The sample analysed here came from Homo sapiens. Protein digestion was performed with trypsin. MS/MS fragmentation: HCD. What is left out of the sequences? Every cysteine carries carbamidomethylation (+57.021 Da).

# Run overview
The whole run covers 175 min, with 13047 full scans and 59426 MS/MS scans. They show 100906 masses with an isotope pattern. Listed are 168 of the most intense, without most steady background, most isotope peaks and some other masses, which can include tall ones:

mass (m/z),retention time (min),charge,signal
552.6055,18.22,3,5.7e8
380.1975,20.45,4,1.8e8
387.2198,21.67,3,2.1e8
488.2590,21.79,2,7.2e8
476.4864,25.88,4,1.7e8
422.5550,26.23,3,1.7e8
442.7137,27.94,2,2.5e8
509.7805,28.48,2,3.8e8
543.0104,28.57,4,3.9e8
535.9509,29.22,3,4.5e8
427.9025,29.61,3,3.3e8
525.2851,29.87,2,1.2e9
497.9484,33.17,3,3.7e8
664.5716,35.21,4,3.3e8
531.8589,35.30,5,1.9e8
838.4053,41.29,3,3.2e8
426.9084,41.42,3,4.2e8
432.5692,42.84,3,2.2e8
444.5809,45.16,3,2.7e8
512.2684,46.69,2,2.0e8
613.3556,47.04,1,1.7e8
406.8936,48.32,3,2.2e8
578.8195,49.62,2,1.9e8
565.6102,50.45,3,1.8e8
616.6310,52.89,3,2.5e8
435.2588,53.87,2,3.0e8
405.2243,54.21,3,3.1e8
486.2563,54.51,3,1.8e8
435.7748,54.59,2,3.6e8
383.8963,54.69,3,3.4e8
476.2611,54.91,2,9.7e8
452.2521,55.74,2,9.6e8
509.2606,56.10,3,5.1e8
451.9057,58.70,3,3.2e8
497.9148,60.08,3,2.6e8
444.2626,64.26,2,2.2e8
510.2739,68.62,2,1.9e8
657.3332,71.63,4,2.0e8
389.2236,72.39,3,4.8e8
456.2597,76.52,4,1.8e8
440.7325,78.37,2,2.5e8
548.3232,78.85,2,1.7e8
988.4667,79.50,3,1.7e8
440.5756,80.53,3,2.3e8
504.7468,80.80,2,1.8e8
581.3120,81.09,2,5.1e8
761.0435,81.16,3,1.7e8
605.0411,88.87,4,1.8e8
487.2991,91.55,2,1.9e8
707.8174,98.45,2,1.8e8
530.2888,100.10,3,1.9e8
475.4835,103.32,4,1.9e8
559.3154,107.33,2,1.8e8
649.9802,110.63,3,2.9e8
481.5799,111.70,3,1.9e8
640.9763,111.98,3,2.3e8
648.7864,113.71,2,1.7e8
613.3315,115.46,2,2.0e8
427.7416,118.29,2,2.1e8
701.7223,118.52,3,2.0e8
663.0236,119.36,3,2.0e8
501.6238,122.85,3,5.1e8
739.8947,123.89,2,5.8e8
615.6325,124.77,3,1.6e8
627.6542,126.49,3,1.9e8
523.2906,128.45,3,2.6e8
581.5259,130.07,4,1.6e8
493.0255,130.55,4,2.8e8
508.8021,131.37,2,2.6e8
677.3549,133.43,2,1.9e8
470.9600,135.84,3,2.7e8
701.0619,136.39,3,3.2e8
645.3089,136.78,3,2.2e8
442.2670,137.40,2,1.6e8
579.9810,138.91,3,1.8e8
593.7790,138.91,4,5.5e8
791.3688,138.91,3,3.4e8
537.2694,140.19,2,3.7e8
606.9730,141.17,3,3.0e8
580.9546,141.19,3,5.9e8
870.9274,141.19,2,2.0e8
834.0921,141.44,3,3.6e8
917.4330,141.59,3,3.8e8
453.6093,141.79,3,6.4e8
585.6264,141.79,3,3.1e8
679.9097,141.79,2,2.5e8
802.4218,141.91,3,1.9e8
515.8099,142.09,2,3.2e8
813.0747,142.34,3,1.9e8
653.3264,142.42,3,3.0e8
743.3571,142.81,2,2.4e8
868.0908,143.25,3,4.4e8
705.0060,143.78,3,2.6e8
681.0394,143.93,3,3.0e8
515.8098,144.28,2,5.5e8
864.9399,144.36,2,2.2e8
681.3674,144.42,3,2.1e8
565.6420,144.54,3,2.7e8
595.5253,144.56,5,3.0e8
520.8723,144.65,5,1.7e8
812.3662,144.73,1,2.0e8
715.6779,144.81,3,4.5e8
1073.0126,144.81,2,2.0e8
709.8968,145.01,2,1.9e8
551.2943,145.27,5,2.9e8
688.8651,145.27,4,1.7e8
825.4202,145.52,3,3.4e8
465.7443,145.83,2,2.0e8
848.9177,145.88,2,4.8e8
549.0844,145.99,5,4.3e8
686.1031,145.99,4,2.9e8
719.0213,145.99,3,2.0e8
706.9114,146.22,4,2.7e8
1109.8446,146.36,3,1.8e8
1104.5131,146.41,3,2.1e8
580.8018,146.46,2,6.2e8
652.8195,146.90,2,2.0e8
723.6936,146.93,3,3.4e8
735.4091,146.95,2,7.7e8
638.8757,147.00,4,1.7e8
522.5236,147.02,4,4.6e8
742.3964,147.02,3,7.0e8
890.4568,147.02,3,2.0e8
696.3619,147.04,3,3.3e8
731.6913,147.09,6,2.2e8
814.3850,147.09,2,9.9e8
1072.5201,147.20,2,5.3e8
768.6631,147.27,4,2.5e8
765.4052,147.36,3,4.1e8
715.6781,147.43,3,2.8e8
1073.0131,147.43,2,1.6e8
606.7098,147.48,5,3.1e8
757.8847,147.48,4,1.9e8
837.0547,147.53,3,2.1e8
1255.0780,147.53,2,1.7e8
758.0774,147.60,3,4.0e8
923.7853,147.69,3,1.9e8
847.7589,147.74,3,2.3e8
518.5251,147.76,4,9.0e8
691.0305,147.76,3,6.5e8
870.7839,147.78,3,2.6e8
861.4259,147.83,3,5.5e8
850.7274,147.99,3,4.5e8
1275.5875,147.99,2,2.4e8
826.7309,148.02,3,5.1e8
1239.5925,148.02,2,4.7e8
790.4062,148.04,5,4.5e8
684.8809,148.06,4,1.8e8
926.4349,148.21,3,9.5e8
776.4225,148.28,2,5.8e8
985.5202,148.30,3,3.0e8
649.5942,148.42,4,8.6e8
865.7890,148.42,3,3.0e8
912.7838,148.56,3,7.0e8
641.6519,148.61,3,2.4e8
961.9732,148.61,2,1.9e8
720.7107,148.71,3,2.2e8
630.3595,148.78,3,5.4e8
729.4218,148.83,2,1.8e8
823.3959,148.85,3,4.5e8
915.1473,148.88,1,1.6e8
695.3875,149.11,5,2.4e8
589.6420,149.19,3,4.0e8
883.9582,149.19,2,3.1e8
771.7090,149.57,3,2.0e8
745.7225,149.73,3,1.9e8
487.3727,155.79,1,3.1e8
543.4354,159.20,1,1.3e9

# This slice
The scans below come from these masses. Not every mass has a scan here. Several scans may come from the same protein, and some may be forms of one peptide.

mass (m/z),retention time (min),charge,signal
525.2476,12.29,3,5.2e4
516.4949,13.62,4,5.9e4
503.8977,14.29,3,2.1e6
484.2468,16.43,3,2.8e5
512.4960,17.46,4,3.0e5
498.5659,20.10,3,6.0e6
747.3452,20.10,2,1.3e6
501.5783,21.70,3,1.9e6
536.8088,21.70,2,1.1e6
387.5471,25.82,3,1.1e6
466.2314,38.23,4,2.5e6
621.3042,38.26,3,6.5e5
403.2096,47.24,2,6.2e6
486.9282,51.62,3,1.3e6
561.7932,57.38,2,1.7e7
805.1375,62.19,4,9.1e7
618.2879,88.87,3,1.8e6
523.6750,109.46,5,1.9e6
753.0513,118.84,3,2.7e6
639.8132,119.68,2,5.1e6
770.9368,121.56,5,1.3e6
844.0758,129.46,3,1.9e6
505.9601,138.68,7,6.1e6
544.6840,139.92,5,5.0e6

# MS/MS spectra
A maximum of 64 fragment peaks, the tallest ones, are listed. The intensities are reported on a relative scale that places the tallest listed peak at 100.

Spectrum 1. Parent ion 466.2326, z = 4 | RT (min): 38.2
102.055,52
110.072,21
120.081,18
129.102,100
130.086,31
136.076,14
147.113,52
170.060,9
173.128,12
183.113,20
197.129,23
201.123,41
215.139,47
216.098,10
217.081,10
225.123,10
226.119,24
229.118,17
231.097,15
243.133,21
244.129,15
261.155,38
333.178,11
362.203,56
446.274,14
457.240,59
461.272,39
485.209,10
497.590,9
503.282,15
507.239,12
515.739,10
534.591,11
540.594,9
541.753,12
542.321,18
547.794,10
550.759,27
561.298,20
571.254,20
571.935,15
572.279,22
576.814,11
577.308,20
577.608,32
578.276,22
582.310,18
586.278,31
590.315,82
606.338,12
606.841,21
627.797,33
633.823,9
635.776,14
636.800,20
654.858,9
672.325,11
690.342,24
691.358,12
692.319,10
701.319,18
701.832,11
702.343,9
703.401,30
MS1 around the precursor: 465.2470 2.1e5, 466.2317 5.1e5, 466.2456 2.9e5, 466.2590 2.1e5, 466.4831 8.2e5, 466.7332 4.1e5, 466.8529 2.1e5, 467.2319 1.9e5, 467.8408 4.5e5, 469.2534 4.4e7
Possible identities:
1. LEESHNRFSATEVTNK, 99%
From: Cell cycle and apoptosis regulator protein 2 (CCAR2, Q8N163)
Matched peaks: 129.102 y1-18, 590.315 y5, 362.203 y3, 102.055 imm. E, 147.113 y1, 215.139 a2, 201.123 internal-VT, 461.272 y4, 261.155 y2, 627.797 b11-18^2+, 130.086 y1-17, 586.278 b10^2+, 550.759 b9^2+, 110.072 imm. H, 243.133 b2, 183.113 internal-VT-18, 636.800 b11^2+, 120.081 imm. F, 701.319 b12^2+, 229.118 internal-EV, 231.097 internal-TE, 244.129 y2-17, 541.753 b9-18^2+, 173.128 internal-VT-28, 507.239 b8^2+, 691.358 y6, 534.591 b14^3+, 576.814 y10^2+, 217.081 internal-ES, 692.319 b12-18^2+, 216.098 internal-TN, 225.123 b2-18, 497.590 y13^3+, 633.823 y11^2+, 702.343 y12^2+, 540.594 y14^3+

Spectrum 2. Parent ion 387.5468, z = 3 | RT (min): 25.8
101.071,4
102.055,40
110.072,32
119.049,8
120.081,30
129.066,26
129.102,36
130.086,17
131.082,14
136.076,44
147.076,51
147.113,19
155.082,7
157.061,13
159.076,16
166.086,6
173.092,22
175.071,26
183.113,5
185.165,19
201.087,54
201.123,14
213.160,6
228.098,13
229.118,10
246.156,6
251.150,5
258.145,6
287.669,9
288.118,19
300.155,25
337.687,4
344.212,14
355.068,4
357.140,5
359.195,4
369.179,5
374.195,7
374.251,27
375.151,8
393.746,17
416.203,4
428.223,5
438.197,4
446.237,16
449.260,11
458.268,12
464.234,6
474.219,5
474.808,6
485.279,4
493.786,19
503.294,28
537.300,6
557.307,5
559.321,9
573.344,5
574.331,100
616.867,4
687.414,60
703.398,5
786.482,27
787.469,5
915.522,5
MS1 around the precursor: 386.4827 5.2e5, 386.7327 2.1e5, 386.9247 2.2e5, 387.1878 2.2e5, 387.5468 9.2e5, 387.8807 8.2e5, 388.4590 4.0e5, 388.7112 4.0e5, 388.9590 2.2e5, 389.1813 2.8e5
Possible identities:
1. SSAEVIAQ(+0.98)ARK, 99%
From: Dihydropyrimidinase-related protein 2 (DPYSL2, Q16555)
Matched peaks: 574.331 y5, 687.414 y6, 201.087 internal-AE, 147.076 a2, 102.055 imm. E, 129.102 y1-18, 503.294 y4, 374.251 y3, 786.482 y7, 175.071 b2, 300.155 internal-AEV, 173.092 internal-AE-28, 185.165 internal-VI-28, 147.113 y1, 288.118 internal-SAE, 493.786 y9^2+, 393.746 y7^2+, 130.086 y1-17, 159.076 internal-SA, 201.123 internal-EV-28, 344.212 y6^2+, 131.082 internal-SA-28, 228.098 b3-18, 157.061 b2-18, 458.268 y8^2+, 449.260 y8-18^2+, 229.118 internal-EV, 287.669 y5^2+, 375.151 b4, 213.160 internal-VI, 537.300 y10^2+, 915.522 y8, 474.219 b5, 357.140 b4-18, 428.223 internal-AQ(+0.98)AR, 557.307 y5-17, 485.279 y4-18

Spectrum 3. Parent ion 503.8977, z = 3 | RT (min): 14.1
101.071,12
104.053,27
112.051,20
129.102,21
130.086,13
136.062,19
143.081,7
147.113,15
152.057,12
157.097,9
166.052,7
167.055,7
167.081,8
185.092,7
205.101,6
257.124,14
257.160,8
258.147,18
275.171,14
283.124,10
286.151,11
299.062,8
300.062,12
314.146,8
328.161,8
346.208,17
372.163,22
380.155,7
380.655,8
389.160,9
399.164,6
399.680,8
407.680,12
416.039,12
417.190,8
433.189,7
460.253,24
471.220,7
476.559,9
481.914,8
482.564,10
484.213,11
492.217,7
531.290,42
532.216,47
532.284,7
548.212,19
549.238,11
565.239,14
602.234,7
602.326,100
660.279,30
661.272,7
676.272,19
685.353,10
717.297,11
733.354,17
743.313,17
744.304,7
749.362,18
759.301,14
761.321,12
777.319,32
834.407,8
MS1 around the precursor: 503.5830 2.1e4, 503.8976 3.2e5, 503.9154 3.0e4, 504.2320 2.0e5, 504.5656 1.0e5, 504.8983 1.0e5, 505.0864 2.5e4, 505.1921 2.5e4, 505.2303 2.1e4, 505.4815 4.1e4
Possible identities:
1. REM(+15.99)DQTMAANAQK, 70%
2. REMDQTM(+15.99)AANAQK, 25%
Localization is not certain.
From: UMP-CMP kinase (CMPK1, P30085)
Matched peaks (top candidate): 602.326 y6, 531.290 y5, 777.319 b6, 104.053 imm. M, 460.253 y4, 129.102 y1-18, 676.272 b5, 548.212 b4, 258.147 y2-17, 346.208 y3, 147.113 y1, 257.124 internal-AAN, 275.171 y2, 759.301 b6-18, 130.086 y1-17, 101.071 imm. Q, 484.213 b4-64, 286.151 b2, 482.564 precursor-64^3+, 389.160 b6^2+, 834.407 y8, 328.161 internal-AANA, 257.160 y2-18, 380.655 b6-17^2+, 314.146 internal-NAQ, 433.189 b3, 143.081 internal-AA, 380.155 b6-18^2+

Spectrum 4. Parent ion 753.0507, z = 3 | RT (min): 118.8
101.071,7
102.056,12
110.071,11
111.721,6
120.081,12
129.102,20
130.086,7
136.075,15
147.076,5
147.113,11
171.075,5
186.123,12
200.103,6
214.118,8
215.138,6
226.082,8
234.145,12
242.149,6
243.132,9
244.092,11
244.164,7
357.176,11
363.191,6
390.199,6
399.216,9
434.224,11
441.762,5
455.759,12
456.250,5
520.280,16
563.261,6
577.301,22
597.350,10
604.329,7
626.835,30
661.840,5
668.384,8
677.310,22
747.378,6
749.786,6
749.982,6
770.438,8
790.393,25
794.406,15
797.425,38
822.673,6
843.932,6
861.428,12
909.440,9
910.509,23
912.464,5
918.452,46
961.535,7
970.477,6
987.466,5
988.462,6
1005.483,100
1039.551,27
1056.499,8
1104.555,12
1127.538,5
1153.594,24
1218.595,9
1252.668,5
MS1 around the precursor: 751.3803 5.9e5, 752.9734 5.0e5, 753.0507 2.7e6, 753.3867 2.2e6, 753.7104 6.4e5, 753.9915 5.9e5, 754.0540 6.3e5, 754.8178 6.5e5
Possible identities:
1. LQRAQAELENVSGALNEAESK, 99%
From: Myosin-14 (MYH14, Q7Z406)
Matched peaks: 1005.483 y10, 918.452 y9, 797.425 b7, 626.835 b11^2+, 1039.551 b9, 790.393 y7, 1153.594 b10, 910.509 b8, 677.310 y6, 577.301 b10^2+, 129.102 y1-18, 520.280 b9^2+, 861.428 y8, 234.145 y2, 102.056 imm. E, 1104.555 y11, 186.123 internal-NV-28, 455.759 b8^2+, 434.224 y4, 244.092 internal-EN, 147.113 y1, 357.176 internal-LEN, 597.350 b5, 399.216 b7^2+, 1218.595 y12, 243.132 internal-EL, 214.118 internal-NV, 226.082 internal-EN-18, 668.384 b6, 130.086 y1-17, 101.071 imm. Q, 747.378 precursor-17^3+, 563.261 y5, 988.462 y10-17, 215.138 internal-EL-28, 363.191 y3, 242.149 b2, 200.103 internal-AQ, 987.466 y10-18, 912.464 b17^2+, 661.840 b12-17^2+, 1252.668 b11

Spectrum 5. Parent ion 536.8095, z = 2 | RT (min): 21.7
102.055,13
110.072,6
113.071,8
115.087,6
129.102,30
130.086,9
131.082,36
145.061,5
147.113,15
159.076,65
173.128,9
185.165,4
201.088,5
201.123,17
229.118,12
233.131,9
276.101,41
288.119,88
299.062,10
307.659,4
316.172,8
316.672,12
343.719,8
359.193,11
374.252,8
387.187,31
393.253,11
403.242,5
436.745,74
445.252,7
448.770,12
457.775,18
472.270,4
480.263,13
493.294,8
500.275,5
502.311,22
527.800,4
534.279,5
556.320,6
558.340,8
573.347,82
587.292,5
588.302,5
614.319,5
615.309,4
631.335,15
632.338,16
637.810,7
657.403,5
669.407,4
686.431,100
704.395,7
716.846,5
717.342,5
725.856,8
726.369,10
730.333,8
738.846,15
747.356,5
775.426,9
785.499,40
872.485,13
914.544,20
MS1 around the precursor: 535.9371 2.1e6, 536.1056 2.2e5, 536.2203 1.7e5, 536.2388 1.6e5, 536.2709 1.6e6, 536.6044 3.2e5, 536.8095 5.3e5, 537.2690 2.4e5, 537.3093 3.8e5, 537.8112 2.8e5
Relative to scan 2, this peptide measures about 88.01 Da lighter. Recurring here: scan 2's y1 and y3. Shifted by that mass, divided by the ion's charge: that scan's y10^2+ to 493.294 (y9^2+ here).
Possible identities:
1. SAEVIAQARK, 99%
From: Dihydropyrimidinase-related protein 2 (DPYSL2, Q16555)
Matched peaks: 686.431 y6, 288.119 b3, 573.347 y5, 159.076 b2, 785.499 y7, 131.082 a2, 387.187 b4, 129.102 y1-18, 502.311 y4, 914.544 y8, 457.775 y8^2+, 201.123 internal-EV-28, 147.113 y1, 102.055 imm. E, 448.770 y8-18^2+, 229.118 internal-EV, 393.253 y7^2+, 359.193 a4, 130.086 y1-17, 374.252 y3, 343.719 y6^2+, 493.294 y9^2+, 556.320 y5-17, 201.088 internal-AE, 500.275 b5, 669.407 y6-17, 527.800 precursor-18^2+

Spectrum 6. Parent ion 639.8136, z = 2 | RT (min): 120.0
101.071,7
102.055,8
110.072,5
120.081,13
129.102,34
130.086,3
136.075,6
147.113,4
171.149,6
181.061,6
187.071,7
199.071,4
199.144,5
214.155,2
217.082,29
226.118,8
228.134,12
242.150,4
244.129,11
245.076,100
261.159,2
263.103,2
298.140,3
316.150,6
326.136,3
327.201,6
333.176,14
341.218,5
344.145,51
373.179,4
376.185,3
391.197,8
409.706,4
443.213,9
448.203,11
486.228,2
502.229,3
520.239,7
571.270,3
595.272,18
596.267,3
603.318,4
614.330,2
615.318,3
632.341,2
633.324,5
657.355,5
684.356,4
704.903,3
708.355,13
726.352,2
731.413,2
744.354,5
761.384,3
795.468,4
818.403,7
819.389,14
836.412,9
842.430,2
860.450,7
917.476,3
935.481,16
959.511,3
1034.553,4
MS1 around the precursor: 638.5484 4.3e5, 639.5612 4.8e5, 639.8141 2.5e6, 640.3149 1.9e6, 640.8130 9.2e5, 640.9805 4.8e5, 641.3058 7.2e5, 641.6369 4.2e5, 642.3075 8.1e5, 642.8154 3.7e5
Possible identities:
1. DEVVQIFDKEG, 99%
From: UMP-CMP kinase (CMPK1, P30085)
Matched peaks: 245.076 b2, 344.145 b3, 217.082 a2, 595.272 y5, 935.481 y8, 819.389 y7-17, 333.176 y3, 708.355 y6, 120.081 imm. F, 228.134 internal-VQ, 448.203 y4, 244.129 internal-DK, 836.412 y7, 443.213 b4, 102.055 imm. E, 391.197 internal-FDK, 818.403 y7-18, 187.071 y2-18, 520.239 internal-FDKE, 101.071 imm. Q, 327.201 internal-VVQ, 171.149 internal-VV-28, 316.150 a3, 341.218 internal-VQI, 199.144 internal-VV, 242.150 internal-QI, 1034.553 y9, 684.356 b6, 409.706 y7-18^2+, 571.270 b5, 376.185 internal-IFD, 326.136 b3-18, 298.140 y5^2+, 917.476 y8-18, 214.155 internal-QI-28, 261.159 internal-IF, 263.103 internal-FD

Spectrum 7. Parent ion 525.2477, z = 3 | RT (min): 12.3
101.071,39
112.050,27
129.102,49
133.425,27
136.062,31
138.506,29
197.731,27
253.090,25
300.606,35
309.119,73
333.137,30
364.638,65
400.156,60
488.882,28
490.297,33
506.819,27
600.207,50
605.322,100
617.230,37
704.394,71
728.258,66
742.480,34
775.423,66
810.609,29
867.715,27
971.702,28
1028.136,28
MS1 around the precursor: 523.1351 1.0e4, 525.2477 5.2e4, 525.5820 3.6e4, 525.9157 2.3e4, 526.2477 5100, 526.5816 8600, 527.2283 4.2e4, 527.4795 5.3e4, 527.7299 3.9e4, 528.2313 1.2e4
Possible identities:
1. DHAEM(+15.99)QAAVDSKQK, 99%
From: Disabled homolog 2-interacting protein (DAB2IP, Q5VWQ8)
Matched peaks: 605.322 y5, 704.394 y6, 775.423 y7, 728.258 b6, 364.638 b6^2+, 400.156 b7^2+, 600.207 b5, 129.102 y1-18, 101.071 imm. Q, 300.606 b5^2+, 490.297 y4, 253.090 b2

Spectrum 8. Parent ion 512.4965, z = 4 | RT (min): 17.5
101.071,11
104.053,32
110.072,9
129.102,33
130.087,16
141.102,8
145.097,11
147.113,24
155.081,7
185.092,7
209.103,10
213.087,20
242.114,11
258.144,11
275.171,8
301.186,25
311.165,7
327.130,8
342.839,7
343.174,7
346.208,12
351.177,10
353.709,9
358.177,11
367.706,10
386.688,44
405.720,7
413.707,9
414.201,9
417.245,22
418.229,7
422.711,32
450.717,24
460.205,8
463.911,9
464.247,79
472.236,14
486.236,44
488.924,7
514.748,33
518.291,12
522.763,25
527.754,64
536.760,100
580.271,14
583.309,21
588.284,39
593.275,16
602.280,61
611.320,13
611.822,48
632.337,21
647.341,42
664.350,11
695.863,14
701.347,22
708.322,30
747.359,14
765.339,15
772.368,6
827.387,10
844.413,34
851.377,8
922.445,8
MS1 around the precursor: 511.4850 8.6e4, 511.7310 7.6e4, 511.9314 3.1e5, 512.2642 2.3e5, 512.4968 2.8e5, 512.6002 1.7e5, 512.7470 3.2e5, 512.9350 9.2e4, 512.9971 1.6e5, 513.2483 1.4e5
Possible identities:
1. RERNTDQATMPDNTAAQK, 99%
From: Myosin-14 (MYH14, Q7Z406)
Matched peaks: 536.760 b9^2+, 527.754 b9-18^2+, 602.280 b10^2+, 386.688 b6^2+, 486.236 b8^2+, 844.413 y8, 129.102 y1-18, 104.053 imm. M, 422.711 y8^2+, 708.322 b12^2+, 450.717 b7^2+, 147.113 y1, 417.245 y4, 632.337 y6, 213.087 internal-PD, 593.275 b10-18^2+, 130.087 y1-17, 765.339 b13^2+, 747.359 y7, 518.291 y5, 346.208 y3, 358.177 b9^3+, 258.144 y2-17, 101.071 imm. Q, 827.387 y8-17, 413.707 y8-18^2+, 414.201 y8-17^2+, 275.171 y2, 327.130 internal-PDN, 851.377 b15^2+, 185.092 internal-PD-28, 772.368 b6

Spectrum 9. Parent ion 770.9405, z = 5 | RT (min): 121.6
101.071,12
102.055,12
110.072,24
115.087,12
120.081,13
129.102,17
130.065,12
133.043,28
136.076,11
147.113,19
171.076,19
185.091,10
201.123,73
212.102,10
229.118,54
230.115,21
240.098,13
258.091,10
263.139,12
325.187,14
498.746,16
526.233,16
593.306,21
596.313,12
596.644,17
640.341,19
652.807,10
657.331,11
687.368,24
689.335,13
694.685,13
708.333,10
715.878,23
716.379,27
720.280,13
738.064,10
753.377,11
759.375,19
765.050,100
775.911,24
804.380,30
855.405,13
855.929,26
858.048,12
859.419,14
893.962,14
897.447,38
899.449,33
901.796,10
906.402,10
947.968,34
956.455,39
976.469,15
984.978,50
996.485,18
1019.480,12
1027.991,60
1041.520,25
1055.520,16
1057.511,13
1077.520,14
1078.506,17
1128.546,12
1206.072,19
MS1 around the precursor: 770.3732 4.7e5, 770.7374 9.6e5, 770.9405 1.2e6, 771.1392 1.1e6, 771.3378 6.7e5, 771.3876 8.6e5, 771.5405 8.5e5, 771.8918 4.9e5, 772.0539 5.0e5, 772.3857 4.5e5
Possible identities:
1. VEETCGCRWTCPCVCTGSSTRHIVTFDGQNFK picked at isotope +1, 90%
From: von Willebrand factor (VWF, P04275)
Matched peaks: 201.123 a2, 1027.991 y18^2+, 229.118 b2, 956.455 y8, 897.447 y16^2+, 947.968 y17^2+, 804.380 y21^3+, 133.043 imm. C(cam), 110.072 imm. H, 593.306 y5, 147.113 y1, 1206.072 y21^2+, 129.102 y1-18, 1055.520 y9, 1077.520 y19^2+, 720.280 b11^2+, 120.081 imm. F, 855.405 y7, 102.055 imm. E, 1019.480 y18-17^2+, 101.071 imm. Q, 708.333 y6

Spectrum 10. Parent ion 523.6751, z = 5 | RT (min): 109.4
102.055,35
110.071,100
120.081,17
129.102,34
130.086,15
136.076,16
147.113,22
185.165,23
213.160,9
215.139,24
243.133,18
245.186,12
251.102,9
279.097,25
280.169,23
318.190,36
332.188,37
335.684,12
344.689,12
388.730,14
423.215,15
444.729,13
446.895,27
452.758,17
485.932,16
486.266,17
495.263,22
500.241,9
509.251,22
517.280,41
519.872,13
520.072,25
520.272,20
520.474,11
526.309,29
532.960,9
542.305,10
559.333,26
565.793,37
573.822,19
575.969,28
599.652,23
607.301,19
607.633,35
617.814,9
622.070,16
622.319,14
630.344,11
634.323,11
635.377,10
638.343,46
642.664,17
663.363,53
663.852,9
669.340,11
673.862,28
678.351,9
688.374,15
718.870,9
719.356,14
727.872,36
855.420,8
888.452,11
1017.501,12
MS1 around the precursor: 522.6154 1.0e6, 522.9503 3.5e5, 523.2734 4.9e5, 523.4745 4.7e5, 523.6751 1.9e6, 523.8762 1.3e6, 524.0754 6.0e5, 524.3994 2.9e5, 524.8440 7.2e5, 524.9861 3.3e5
Possible identities:
1. RLQQHIQELEAHLEAEEGARQK picked at isotope +1, 99%
From: Myosin-14 (MYH14, Q7Z406)
Matched peaks: 110.071 imm. H, 663.363 b5, 638.343 b10^2+, 517.280 b8^2+, 565.793 y10^2+, 332.188 b5^2+, 102.055 imm. E, 129.102 y1-18, 526.309 b4, 575.969 b14^3+, 673.862 b11^2+, 446.895 y12^3+, 559.333 y5, 520.072 precursor-17^5+, 215.139 internal-EL-28, 280.169 y5^2+, 599.652 b15^3+, 509.251 y9^2+, 495.263 b12^3+, 147.113 y1, 520.272 precursor-17^5+ M+1, 573.822 b9^2+, 243.133 internal-EL, 452.758 b7^2+, 642.664 b16^3+, 688.374 y6, 423.215 y11^3+, 130.086 y1-17, 388.730 b6^2+, 519.872 precursor-18^5+, 444.729 y8^2+, 1017.501 y9, 335.684 y6-18^2+, 344.689 y6^2+, 634.323 y11^2+, 520.474 precursor-17^5+ M+2, 888.452 y8, 635.377 a5, 542.305 y5-17, 532.960 b13^3+, 500.241 y9-18^2+, 855.420 y15^2+

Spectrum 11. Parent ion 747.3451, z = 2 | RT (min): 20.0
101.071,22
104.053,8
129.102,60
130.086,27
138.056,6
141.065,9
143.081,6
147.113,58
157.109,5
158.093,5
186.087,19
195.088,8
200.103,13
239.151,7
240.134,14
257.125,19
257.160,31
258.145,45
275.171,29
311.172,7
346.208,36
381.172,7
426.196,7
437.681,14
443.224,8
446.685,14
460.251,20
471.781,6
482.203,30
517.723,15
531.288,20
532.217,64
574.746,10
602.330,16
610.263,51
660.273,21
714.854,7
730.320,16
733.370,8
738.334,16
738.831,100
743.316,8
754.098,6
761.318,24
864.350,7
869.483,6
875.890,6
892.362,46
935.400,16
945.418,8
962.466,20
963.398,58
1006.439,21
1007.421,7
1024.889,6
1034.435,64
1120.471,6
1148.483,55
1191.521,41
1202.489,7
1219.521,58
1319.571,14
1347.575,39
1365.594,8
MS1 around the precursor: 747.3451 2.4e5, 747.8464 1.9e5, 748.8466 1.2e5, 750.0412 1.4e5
Possible identities:
1. REMDQTMAANAQK, 99%
From: UMP-CMP kinase (CMPK1, P30085)
Matched peaks: 738.831 precursor-17^2+, 1034.435 b9, 532.217 b4, 129.102 y1-18, 1219.521 b11, 963.398 b8, 147.113 y1, 1148.483 b10, 610.263 b11^2+, 892.362 b7, 258.145 y2-17, 1191.521 y11-17, 1347.575 b12, 346.208 y3, 257.160 y2-18, 482.203 b8^2+, 275.171 y2, 130.086 y1-17, 761.318 b6, 101.071 imm. Q, 1006.439 a9, 660.273 b5, 531.288 y5, 460.251 y4, 962.466 y9, 186.087 internal-AN, 257.125 internal-AAN, 738.334 precursor-18^2+, 602.330 y6, 935.400 a8, 517.723 b9^2+, 437.681 b7-18^2+, 446.685 b7^2+, 1319.571 y12-18, 200.103 internal-AQ, 574.746 b10^2+, 443.224 y4-17, 743.316 b6-18, 104.053 imm. M, 733.370 y7, 1202.489 b11-17, 143.081 internal-AA, 158.093 internal-AN-28

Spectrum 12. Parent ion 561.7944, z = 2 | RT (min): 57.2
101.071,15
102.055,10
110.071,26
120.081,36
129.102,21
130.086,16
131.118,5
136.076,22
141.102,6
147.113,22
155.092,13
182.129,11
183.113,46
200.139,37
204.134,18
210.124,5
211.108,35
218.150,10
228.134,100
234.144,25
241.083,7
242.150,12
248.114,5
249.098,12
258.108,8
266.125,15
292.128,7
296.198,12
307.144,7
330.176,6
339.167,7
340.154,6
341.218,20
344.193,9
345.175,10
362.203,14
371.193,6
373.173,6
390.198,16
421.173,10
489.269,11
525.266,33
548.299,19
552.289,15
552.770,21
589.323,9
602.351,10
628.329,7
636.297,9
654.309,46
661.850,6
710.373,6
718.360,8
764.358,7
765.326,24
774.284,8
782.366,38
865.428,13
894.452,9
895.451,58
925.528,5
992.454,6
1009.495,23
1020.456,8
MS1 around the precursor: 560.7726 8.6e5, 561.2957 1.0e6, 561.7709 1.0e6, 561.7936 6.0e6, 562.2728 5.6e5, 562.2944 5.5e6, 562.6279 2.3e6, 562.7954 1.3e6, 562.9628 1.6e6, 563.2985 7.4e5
Possible identities:
1. NLISDSM(+15.99)KAK, 65%
2. something else, 35%
From: DNA-directed RNA polymerase I subunit RPA49 (POLR1E, Q9GZS1), if the peptide is right
Matched peaks: 228.134 b2, 895.451 y8, 782.366 y7, 200.139 a2, 211.108 b2-17, 525.266 b5-18, 147.113 y1, 129.102 y1-18, 341.218 b3, 130.086 y1-17, 218.150 y2, 764.358 y7-18, 339.167 y6-18^2+, 210.124 b2-18

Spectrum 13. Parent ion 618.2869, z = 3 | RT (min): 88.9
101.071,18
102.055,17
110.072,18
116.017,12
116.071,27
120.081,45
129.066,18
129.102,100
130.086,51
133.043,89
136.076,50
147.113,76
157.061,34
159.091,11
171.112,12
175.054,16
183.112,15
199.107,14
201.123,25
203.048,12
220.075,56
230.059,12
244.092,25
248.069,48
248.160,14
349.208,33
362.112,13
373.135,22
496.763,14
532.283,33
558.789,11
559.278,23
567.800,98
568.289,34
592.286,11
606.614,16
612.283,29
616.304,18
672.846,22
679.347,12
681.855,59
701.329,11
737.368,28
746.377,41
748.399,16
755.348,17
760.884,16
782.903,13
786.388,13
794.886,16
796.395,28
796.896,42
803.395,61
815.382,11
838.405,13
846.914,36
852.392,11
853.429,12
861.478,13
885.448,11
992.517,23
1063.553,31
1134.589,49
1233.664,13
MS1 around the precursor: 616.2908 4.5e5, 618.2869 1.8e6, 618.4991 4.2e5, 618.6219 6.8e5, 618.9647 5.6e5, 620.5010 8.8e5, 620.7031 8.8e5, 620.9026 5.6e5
Possible identities:
1. CSNEEVAAMIRAGDTTK, 99%
From: Inverted formin-2 (INF2, Q27J81)
Matched peaks: 129.102 y1-18, 567.800 y11^2+, 133.043 a1, 147.113 y1, 803.395 y15^2+, 681.855 y13^2+, 220.075 a2, 130.086 y1-17, 1134.589 y11, 248.069 b2, 746.377 y14^2+, 846.914 y16^2+, 532.283 y10^2+, 349.208 y3, 1063.553 y10, 612.283 precursor-18^3+, 737.368 y14-18^2+, 116.071 y2-17^2+, 244.092 internal-NE, 992.517 y9, 373.135 internal-NEE, 672.846 y13-18^2+, 101.071 internal-AG-28, 129.066 internal-AG, 102.055 imm. E, 748.399 y7, 794.886 y15-17^2+, 496.763 y9^2+, 248.160 y2, 838.405 y16-17^2+, 861.478 y8, 362.112 b3, 1233.664 y12, 171.112 internal-VA, 230.059 b2-18, 558.789 y11-18^2+

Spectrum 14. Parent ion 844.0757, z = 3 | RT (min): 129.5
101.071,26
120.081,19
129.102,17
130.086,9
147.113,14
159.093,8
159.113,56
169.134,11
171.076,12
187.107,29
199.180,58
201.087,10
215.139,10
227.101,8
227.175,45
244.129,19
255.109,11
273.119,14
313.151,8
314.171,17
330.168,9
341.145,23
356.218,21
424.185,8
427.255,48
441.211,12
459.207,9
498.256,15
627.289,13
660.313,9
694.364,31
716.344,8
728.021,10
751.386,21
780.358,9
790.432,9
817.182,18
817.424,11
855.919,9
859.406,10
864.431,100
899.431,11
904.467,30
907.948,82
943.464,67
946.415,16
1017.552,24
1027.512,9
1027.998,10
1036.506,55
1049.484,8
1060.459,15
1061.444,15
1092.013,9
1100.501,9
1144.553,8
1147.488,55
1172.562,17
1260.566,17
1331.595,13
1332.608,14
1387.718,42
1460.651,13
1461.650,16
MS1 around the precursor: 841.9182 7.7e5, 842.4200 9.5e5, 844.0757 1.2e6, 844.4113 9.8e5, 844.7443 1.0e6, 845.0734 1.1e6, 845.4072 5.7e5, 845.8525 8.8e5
Possible identities:
1. SVGSQWASPENPCLINECVRVK, 99%
From: von Willebrand factor (VWF, P04275)
Matched peaks: 864.431 y14^2+, 907.948 y15^2+, 943.464 y16^2+, 199.180 internal-LI-28, 159.113 a2, 1036.506 y17^2+, 227.175 internal-LI, 1387.718 y11, 694.364 y11^2+, 904.467 y7, 187.107 b2, 101.071 imm. Q, 1017.552 y8, 341.145 internal-PEN, 751.386 y12^2+, 244.129 b3, 129.102 y1-18, 1172.562 y20^2+, 147.113 y1, 273.119 internal-GSQ, 627.289 b6-18, 441.211 b5-18, 899.431 y15-17^2+, 255.109 internal-GSQ-18, 1027.998 y17-17^2+, 855.919 y14-17^2+, 1092.013 y18-17^2+, 130.086 y1-17, 313.151 b4-18, 159.093 imm. W, 227.101 internal-PE

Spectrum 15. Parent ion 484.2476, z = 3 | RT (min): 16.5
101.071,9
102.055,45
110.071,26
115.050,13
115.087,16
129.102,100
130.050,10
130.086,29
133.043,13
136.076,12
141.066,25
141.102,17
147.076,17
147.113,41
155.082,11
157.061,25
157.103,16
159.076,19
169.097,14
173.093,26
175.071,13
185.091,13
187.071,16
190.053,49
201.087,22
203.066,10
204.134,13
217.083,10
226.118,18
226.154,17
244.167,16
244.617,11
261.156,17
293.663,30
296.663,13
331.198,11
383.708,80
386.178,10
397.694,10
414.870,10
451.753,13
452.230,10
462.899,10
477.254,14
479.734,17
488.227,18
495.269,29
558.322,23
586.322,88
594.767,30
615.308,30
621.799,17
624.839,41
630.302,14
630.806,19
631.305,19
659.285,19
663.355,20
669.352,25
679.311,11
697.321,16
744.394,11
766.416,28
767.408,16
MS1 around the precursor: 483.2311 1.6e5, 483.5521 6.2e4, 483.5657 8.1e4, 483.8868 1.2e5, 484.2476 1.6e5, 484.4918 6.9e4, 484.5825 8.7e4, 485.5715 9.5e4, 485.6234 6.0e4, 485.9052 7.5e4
Possible identities:
1. SDPRGPSPAPASSPK, 99%
From: Splicing factor, arginine/serine-rich 19 (SCAF1, Q9H7N4)
Matched peaks: 129.102 y1-18, 586.322 y6, 147.113 y1, 624.839 y13^2+, 293.663 y6^2+, 495.269 internal-PRGPS, 130.086 y1-17, 226.154 y2-18, 244.167 y2, 697.321 b7, 175.071 a2, 679.311 b7-18, 331.198 y3, 203.066 b2, 397.694 b8^2+

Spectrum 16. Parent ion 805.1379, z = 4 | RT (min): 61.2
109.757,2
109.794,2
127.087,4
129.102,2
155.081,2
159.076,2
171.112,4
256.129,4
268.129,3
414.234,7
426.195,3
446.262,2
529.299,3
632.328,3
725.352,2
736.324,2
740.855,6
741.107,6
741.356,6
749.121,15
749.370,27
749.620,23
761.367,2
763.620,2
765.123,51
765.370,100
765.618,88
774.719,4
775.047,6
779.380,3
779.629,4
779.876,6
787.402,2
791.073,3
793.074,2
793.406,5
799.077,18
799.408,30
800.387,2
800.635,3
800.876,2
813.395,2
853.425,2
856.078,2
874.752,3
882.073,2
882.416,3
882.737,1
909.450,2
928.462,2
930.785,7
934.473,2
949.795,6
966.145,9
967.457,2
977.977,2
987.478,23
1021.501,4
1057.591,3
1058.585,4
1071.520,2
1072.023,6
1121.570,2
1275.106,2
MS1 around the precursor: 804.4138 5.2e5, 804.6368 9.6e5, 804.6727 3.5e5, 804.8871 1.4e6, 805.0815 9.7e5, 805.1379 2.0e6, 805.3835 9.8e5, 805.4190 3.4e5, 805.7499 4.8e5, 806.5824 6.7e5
Possible identities: not identified

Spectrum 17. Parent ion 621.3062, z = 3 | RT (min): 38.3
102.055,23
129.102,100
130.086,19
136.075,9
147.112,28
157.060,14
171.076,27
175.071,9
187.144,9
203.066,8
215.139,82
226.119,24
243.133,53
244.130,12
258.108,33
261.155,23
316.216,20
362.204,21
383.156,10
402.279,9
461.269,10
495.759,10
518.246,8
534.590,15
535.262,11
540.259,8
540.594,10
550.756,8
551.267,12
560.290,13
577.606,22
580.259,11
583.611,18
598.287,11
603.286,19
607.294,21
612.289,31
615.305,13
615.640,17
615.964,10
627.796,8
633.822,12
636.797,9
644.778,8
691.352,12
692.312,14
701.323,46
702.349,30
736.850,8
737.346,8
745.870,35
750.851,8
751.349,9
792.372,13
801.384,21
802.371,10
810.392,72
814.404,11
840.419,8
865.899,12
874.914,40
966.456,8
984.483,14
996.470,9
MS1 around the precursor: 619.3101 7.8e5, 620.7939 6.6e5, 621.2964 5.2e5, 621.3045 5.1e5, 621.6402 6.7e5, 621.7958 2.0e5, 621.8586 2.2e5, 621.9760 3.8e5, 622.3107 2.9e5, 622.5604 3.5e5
Same neutral mass as scan 1, at another charge and at about the same time. Shared peaks include that scan's y1, y2, y3, y4, y6, y11^2+, y12^2+ and y14^3+.
Possible identities:
1. LEESHNRFSATEVTNK, 99%
From: Cell cycle and apoptosis regulator protein 2 (CCAR2, Q8N163)
Matched peaks: 129.102 y1-18, 215.139 a2, 810.392 y14^2+, 243.133 b2, 701.323 b12^2+, 874.914 y15^2+, 745.870 y13^2+, 702.349 y12^2+, 147.112 y1, 261.155 y2, 102.055 imm. E, 362.204 y3, 801.384 b14^2+, 130.086 y1-17, 583.611 y15^3+, 615.640 precursor-17^3+, 692.312 b6-18, 615.305 precursor-18^3+, 792.372 b14-18^2+, 633.822 y11^2+, 244.130 y2-17, 865.899 y15-18^2+, 691.352 y6, 461.269 y4, 540.594 y14^3+, 996.470 b8-17, 751.349 b13^2+ M+1, 636.797 b11^2+, 550.756 b9^2+, 737.346 y13-17^2+, 627.796 b11-18^2+, 750.851 b13^2+

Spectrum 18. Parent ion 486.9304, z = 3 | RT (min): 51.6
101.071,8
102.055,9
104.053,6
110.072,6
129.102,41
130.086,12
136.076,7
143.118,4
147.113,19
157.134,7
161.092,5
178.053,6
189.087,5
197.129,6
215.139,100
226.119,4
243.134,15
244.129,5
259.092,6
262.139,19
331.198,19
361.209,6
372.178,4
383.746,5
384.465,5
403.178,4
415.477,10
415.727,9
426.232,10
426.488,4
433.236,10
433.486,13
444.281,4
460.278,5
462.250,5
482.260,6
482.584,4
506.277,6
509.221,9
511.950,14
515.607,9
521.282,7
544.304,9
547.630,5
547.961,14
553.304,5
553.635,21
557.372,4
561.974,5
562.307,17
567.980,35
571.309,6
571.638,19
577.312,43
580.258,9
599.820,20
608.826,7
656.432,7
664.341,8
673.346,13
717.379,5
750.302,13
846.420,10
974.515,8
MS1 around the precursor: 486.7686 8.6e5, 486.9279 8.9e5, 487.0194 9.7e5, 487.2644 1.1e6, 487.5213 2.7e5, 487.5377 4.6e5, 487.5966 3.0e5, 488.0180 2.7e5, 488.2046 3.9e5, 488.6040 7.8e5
Possible identities:
1. LEEIKEQEVVDK, 90%
From: Protein S100-B (S100B, P04271)
Matched peaks: 215.139 a2, 129.102 y1-18, 599.820 y10-18^2+, 147.113 y1, 262.139 y2, 243.134 b2, 673.346 y11^2+, 130.086 y1-17, 846.420 y7, 544.304 y9^2+, 102.055 imm. E, 101.071 imm. Q, 974.515 y8, 664.341 y11-18^2+, 608.826 y10^2+, 571.309 y5-18, 361.209 y3, 717.379 y6, 460.278 y4, 244.129 y2-18, 372.178 b3

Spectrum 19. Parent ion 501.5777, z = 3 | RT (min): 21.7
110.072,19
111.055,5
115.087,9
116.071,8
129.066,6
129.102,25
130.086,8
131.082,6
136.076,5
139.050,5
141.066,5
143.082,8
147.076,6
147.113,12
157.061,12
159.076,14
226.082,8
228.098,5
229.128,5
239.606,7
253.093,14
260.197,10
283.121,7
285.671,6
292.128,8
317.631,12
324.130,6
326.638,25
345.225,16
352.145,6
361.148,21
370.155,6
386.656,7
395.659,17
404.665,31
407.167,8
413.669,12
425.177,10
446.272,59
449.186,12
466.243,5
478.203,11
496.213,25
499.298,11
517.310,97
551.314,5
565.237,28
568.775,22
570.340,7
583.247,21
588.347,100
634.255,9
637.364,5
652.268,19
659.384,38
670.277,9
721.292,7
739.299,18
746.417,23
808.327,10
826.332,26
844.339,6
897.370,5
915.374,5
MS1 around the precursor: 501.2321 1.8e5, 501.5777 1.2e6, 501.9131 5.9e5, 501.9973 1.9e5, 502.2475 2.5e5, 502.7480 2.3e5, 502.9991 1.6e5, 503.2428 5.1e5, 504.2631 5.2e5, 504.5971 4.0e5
Possible identities: not identified

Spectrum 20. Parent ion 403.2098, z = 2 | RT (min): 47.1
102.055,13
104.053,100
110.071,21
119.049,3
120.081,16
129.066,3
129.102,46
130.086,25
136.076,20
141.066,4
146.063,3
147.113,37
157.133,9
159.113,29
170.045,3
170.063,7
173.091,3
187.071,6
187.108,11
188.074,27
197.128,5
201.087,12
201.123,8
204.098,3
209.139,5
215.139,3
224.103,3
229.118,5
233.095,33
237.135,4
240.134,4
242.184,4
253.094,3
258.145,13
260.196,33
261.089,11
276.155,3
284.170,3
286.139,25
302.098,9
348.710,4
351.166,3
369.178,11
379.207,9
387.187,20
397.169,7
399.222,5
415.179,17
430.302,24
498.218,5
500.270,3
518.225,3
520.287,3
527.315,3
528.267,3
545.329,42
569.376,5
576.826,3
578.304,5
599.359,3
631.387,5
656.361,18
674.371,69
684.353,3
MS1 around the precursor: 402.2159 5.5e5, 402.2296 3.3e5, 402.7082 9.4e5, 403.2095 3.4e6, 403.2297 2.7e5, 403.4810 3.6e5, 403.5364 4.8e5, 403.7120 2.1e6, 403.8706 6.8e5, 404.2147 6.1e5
Possible identities:
1. MEDGLIK, 99%
From: Dihydropyrimidinase-related protein 2 (DPYSL2, Q16555) (or a close relative)
Matched peaks: 104.053 imm. M, 674.371 y6, 129.102 y1-18, 545.329 y5, 147.113 y1, 260.196 y2, 233.095 a2, 286.139 internal-DGL, 130.086 y1-17, 430.302 y4, 656.361 y6-18, 415.179 internal-EDGL, 102.055 imm. E, 261.089 b2, 302.098 internal-EDG, 399.222 internal-DGLI, 242.184 y2-18, 527.315 y5-18

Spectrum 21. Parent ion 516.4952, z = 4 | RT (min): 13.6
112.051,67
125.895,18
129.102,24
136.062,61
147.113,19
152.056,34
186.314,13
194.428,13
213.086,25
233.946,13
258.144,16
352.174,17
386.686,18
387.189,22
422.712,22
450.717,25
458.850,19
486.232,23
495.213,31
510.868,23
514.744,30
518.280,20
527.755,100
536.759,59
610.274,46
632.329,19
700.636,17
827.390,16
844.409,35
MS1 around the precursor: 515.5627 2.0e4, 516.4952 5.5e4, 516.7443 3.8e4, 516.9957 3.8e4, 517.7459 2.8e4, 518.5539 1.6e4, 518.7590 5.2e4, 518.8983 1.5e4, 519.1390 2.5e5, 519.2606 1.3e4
Relative to scan 8, the neutral mass is about 15.99 Da heavier. Recurring here: scan 8's b7^2+, b8^2+, b9^2+, y1, y5, y6, y8 and y8^2+. Shifted by that mass, divided by the ion's charge: scan 8's b10^2+ to 610.274.
Possible identities:
1. RERNTDQATM(+15.99)PDNTAAQK, 90%
From: Myosin-14 (MYH14, Q7Z406)
Matched peaks: 527.755 b9-18^2+, 536.759 b9^2+, 610.274 b10^2+, 844.409 y8, 213.086 internal-PD, 450.717 b7^2+, 129.102 y1-18, 486.232 b8^2+, 422.712 y8^2+, 518.280 y5, 632.329 y6, 147.113 y1, 386.686 b6^2+, 258.144 y2-17, 827.390 y8-17

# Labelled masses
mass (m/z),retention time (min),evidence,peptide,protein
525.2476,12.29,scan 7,DHAEM(+15.99)QAAVDSKQK,DAB2IP
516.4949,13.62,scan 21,RERNTDQATM(+15.99)PDNTAAQK,MYH14
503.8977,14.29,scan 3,REM(+15.99)DQTMAANAQK (site uncertain),CMPK1
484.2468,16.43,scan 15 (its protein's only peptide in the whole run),SDPRGPSPAPASSPK,SCAF1 (rests on one peptide)
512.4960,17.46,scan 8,RERNTDQATMPDNTAAQK,MYH14
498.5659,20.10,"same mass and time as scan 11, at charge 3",REMDQTMAANAQK,CMPK1
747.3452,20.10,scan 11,REMDQTMAANAQK,CMPK1
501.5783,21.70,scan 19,unlabelled,-
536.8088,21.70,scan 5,SAEVIAQARK,DPYSL2
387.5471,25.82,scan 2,SSAEVIAQ(+0.98)ARK,DPYSL2
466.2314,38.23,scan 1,LEESHNRFSATEVTNK,CCAR2
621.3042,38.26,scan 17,LEESHNRFSATEVTNK,CCAR2
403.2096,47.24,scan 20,MEDGLIK,DPYSL2 (or a close relative)
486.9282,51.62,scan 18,LEEIKEQEVVDK,S100B
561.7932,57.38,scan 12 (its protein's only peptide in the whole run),NLISDSM(+15.99)KAK (uncertain),"POLR1E, if the peptide is right (rests on one peptide)"
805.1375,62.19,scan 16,unlabelled,-
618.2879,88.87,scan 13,CSNEEVAAMIRAGDTTK,INF2
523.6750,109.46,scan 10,RLQQHIQELEAHLEAEEGARQK picked at isotope +1,MYH14
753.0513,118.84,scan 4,LQRAQAELENVSGALNEAESK,MYH14
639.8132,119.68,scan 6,DEVVQIFDKEG,CMPK1
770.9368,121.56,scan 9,VEETCGCRWTCPCVCTGSSTRHIVTFDGQNFK picked at isotope +1,VWF
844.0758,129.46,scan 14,SVGSQWASPENPCLINECVRVK,VWF
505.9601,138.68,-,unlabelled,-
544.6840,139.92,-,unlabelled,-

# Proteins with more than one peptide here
- Scans 2, 5 and 20: 3 peptides of Dihydropyrimidinase-related protein 2 (DPYSL2, Q16555). These scans cover residues 37-43 and 259-269 of its 572 residues. 1 of the peptides could also come from a close relative.
- Scans 3, 6 and 11: 2 peptides of UMP-CMP kinase (CMPK1, P30085). These scans cover residues 74-86 and 186-196 of its 196 residues.
- Scans 4, 8, 10 and 21: 3 peptides of Myosin-14 (MYH14, Q7Z406). These scans cover residues 382-399, 964-985 and 1299-1319 of its 1995 residues.
- Scans 9 and 14: 2 peptides of von Willebrand factor (VWF, P04275). These scans cover residues 1936-1967 and 2516-2537 of its 2813 residues.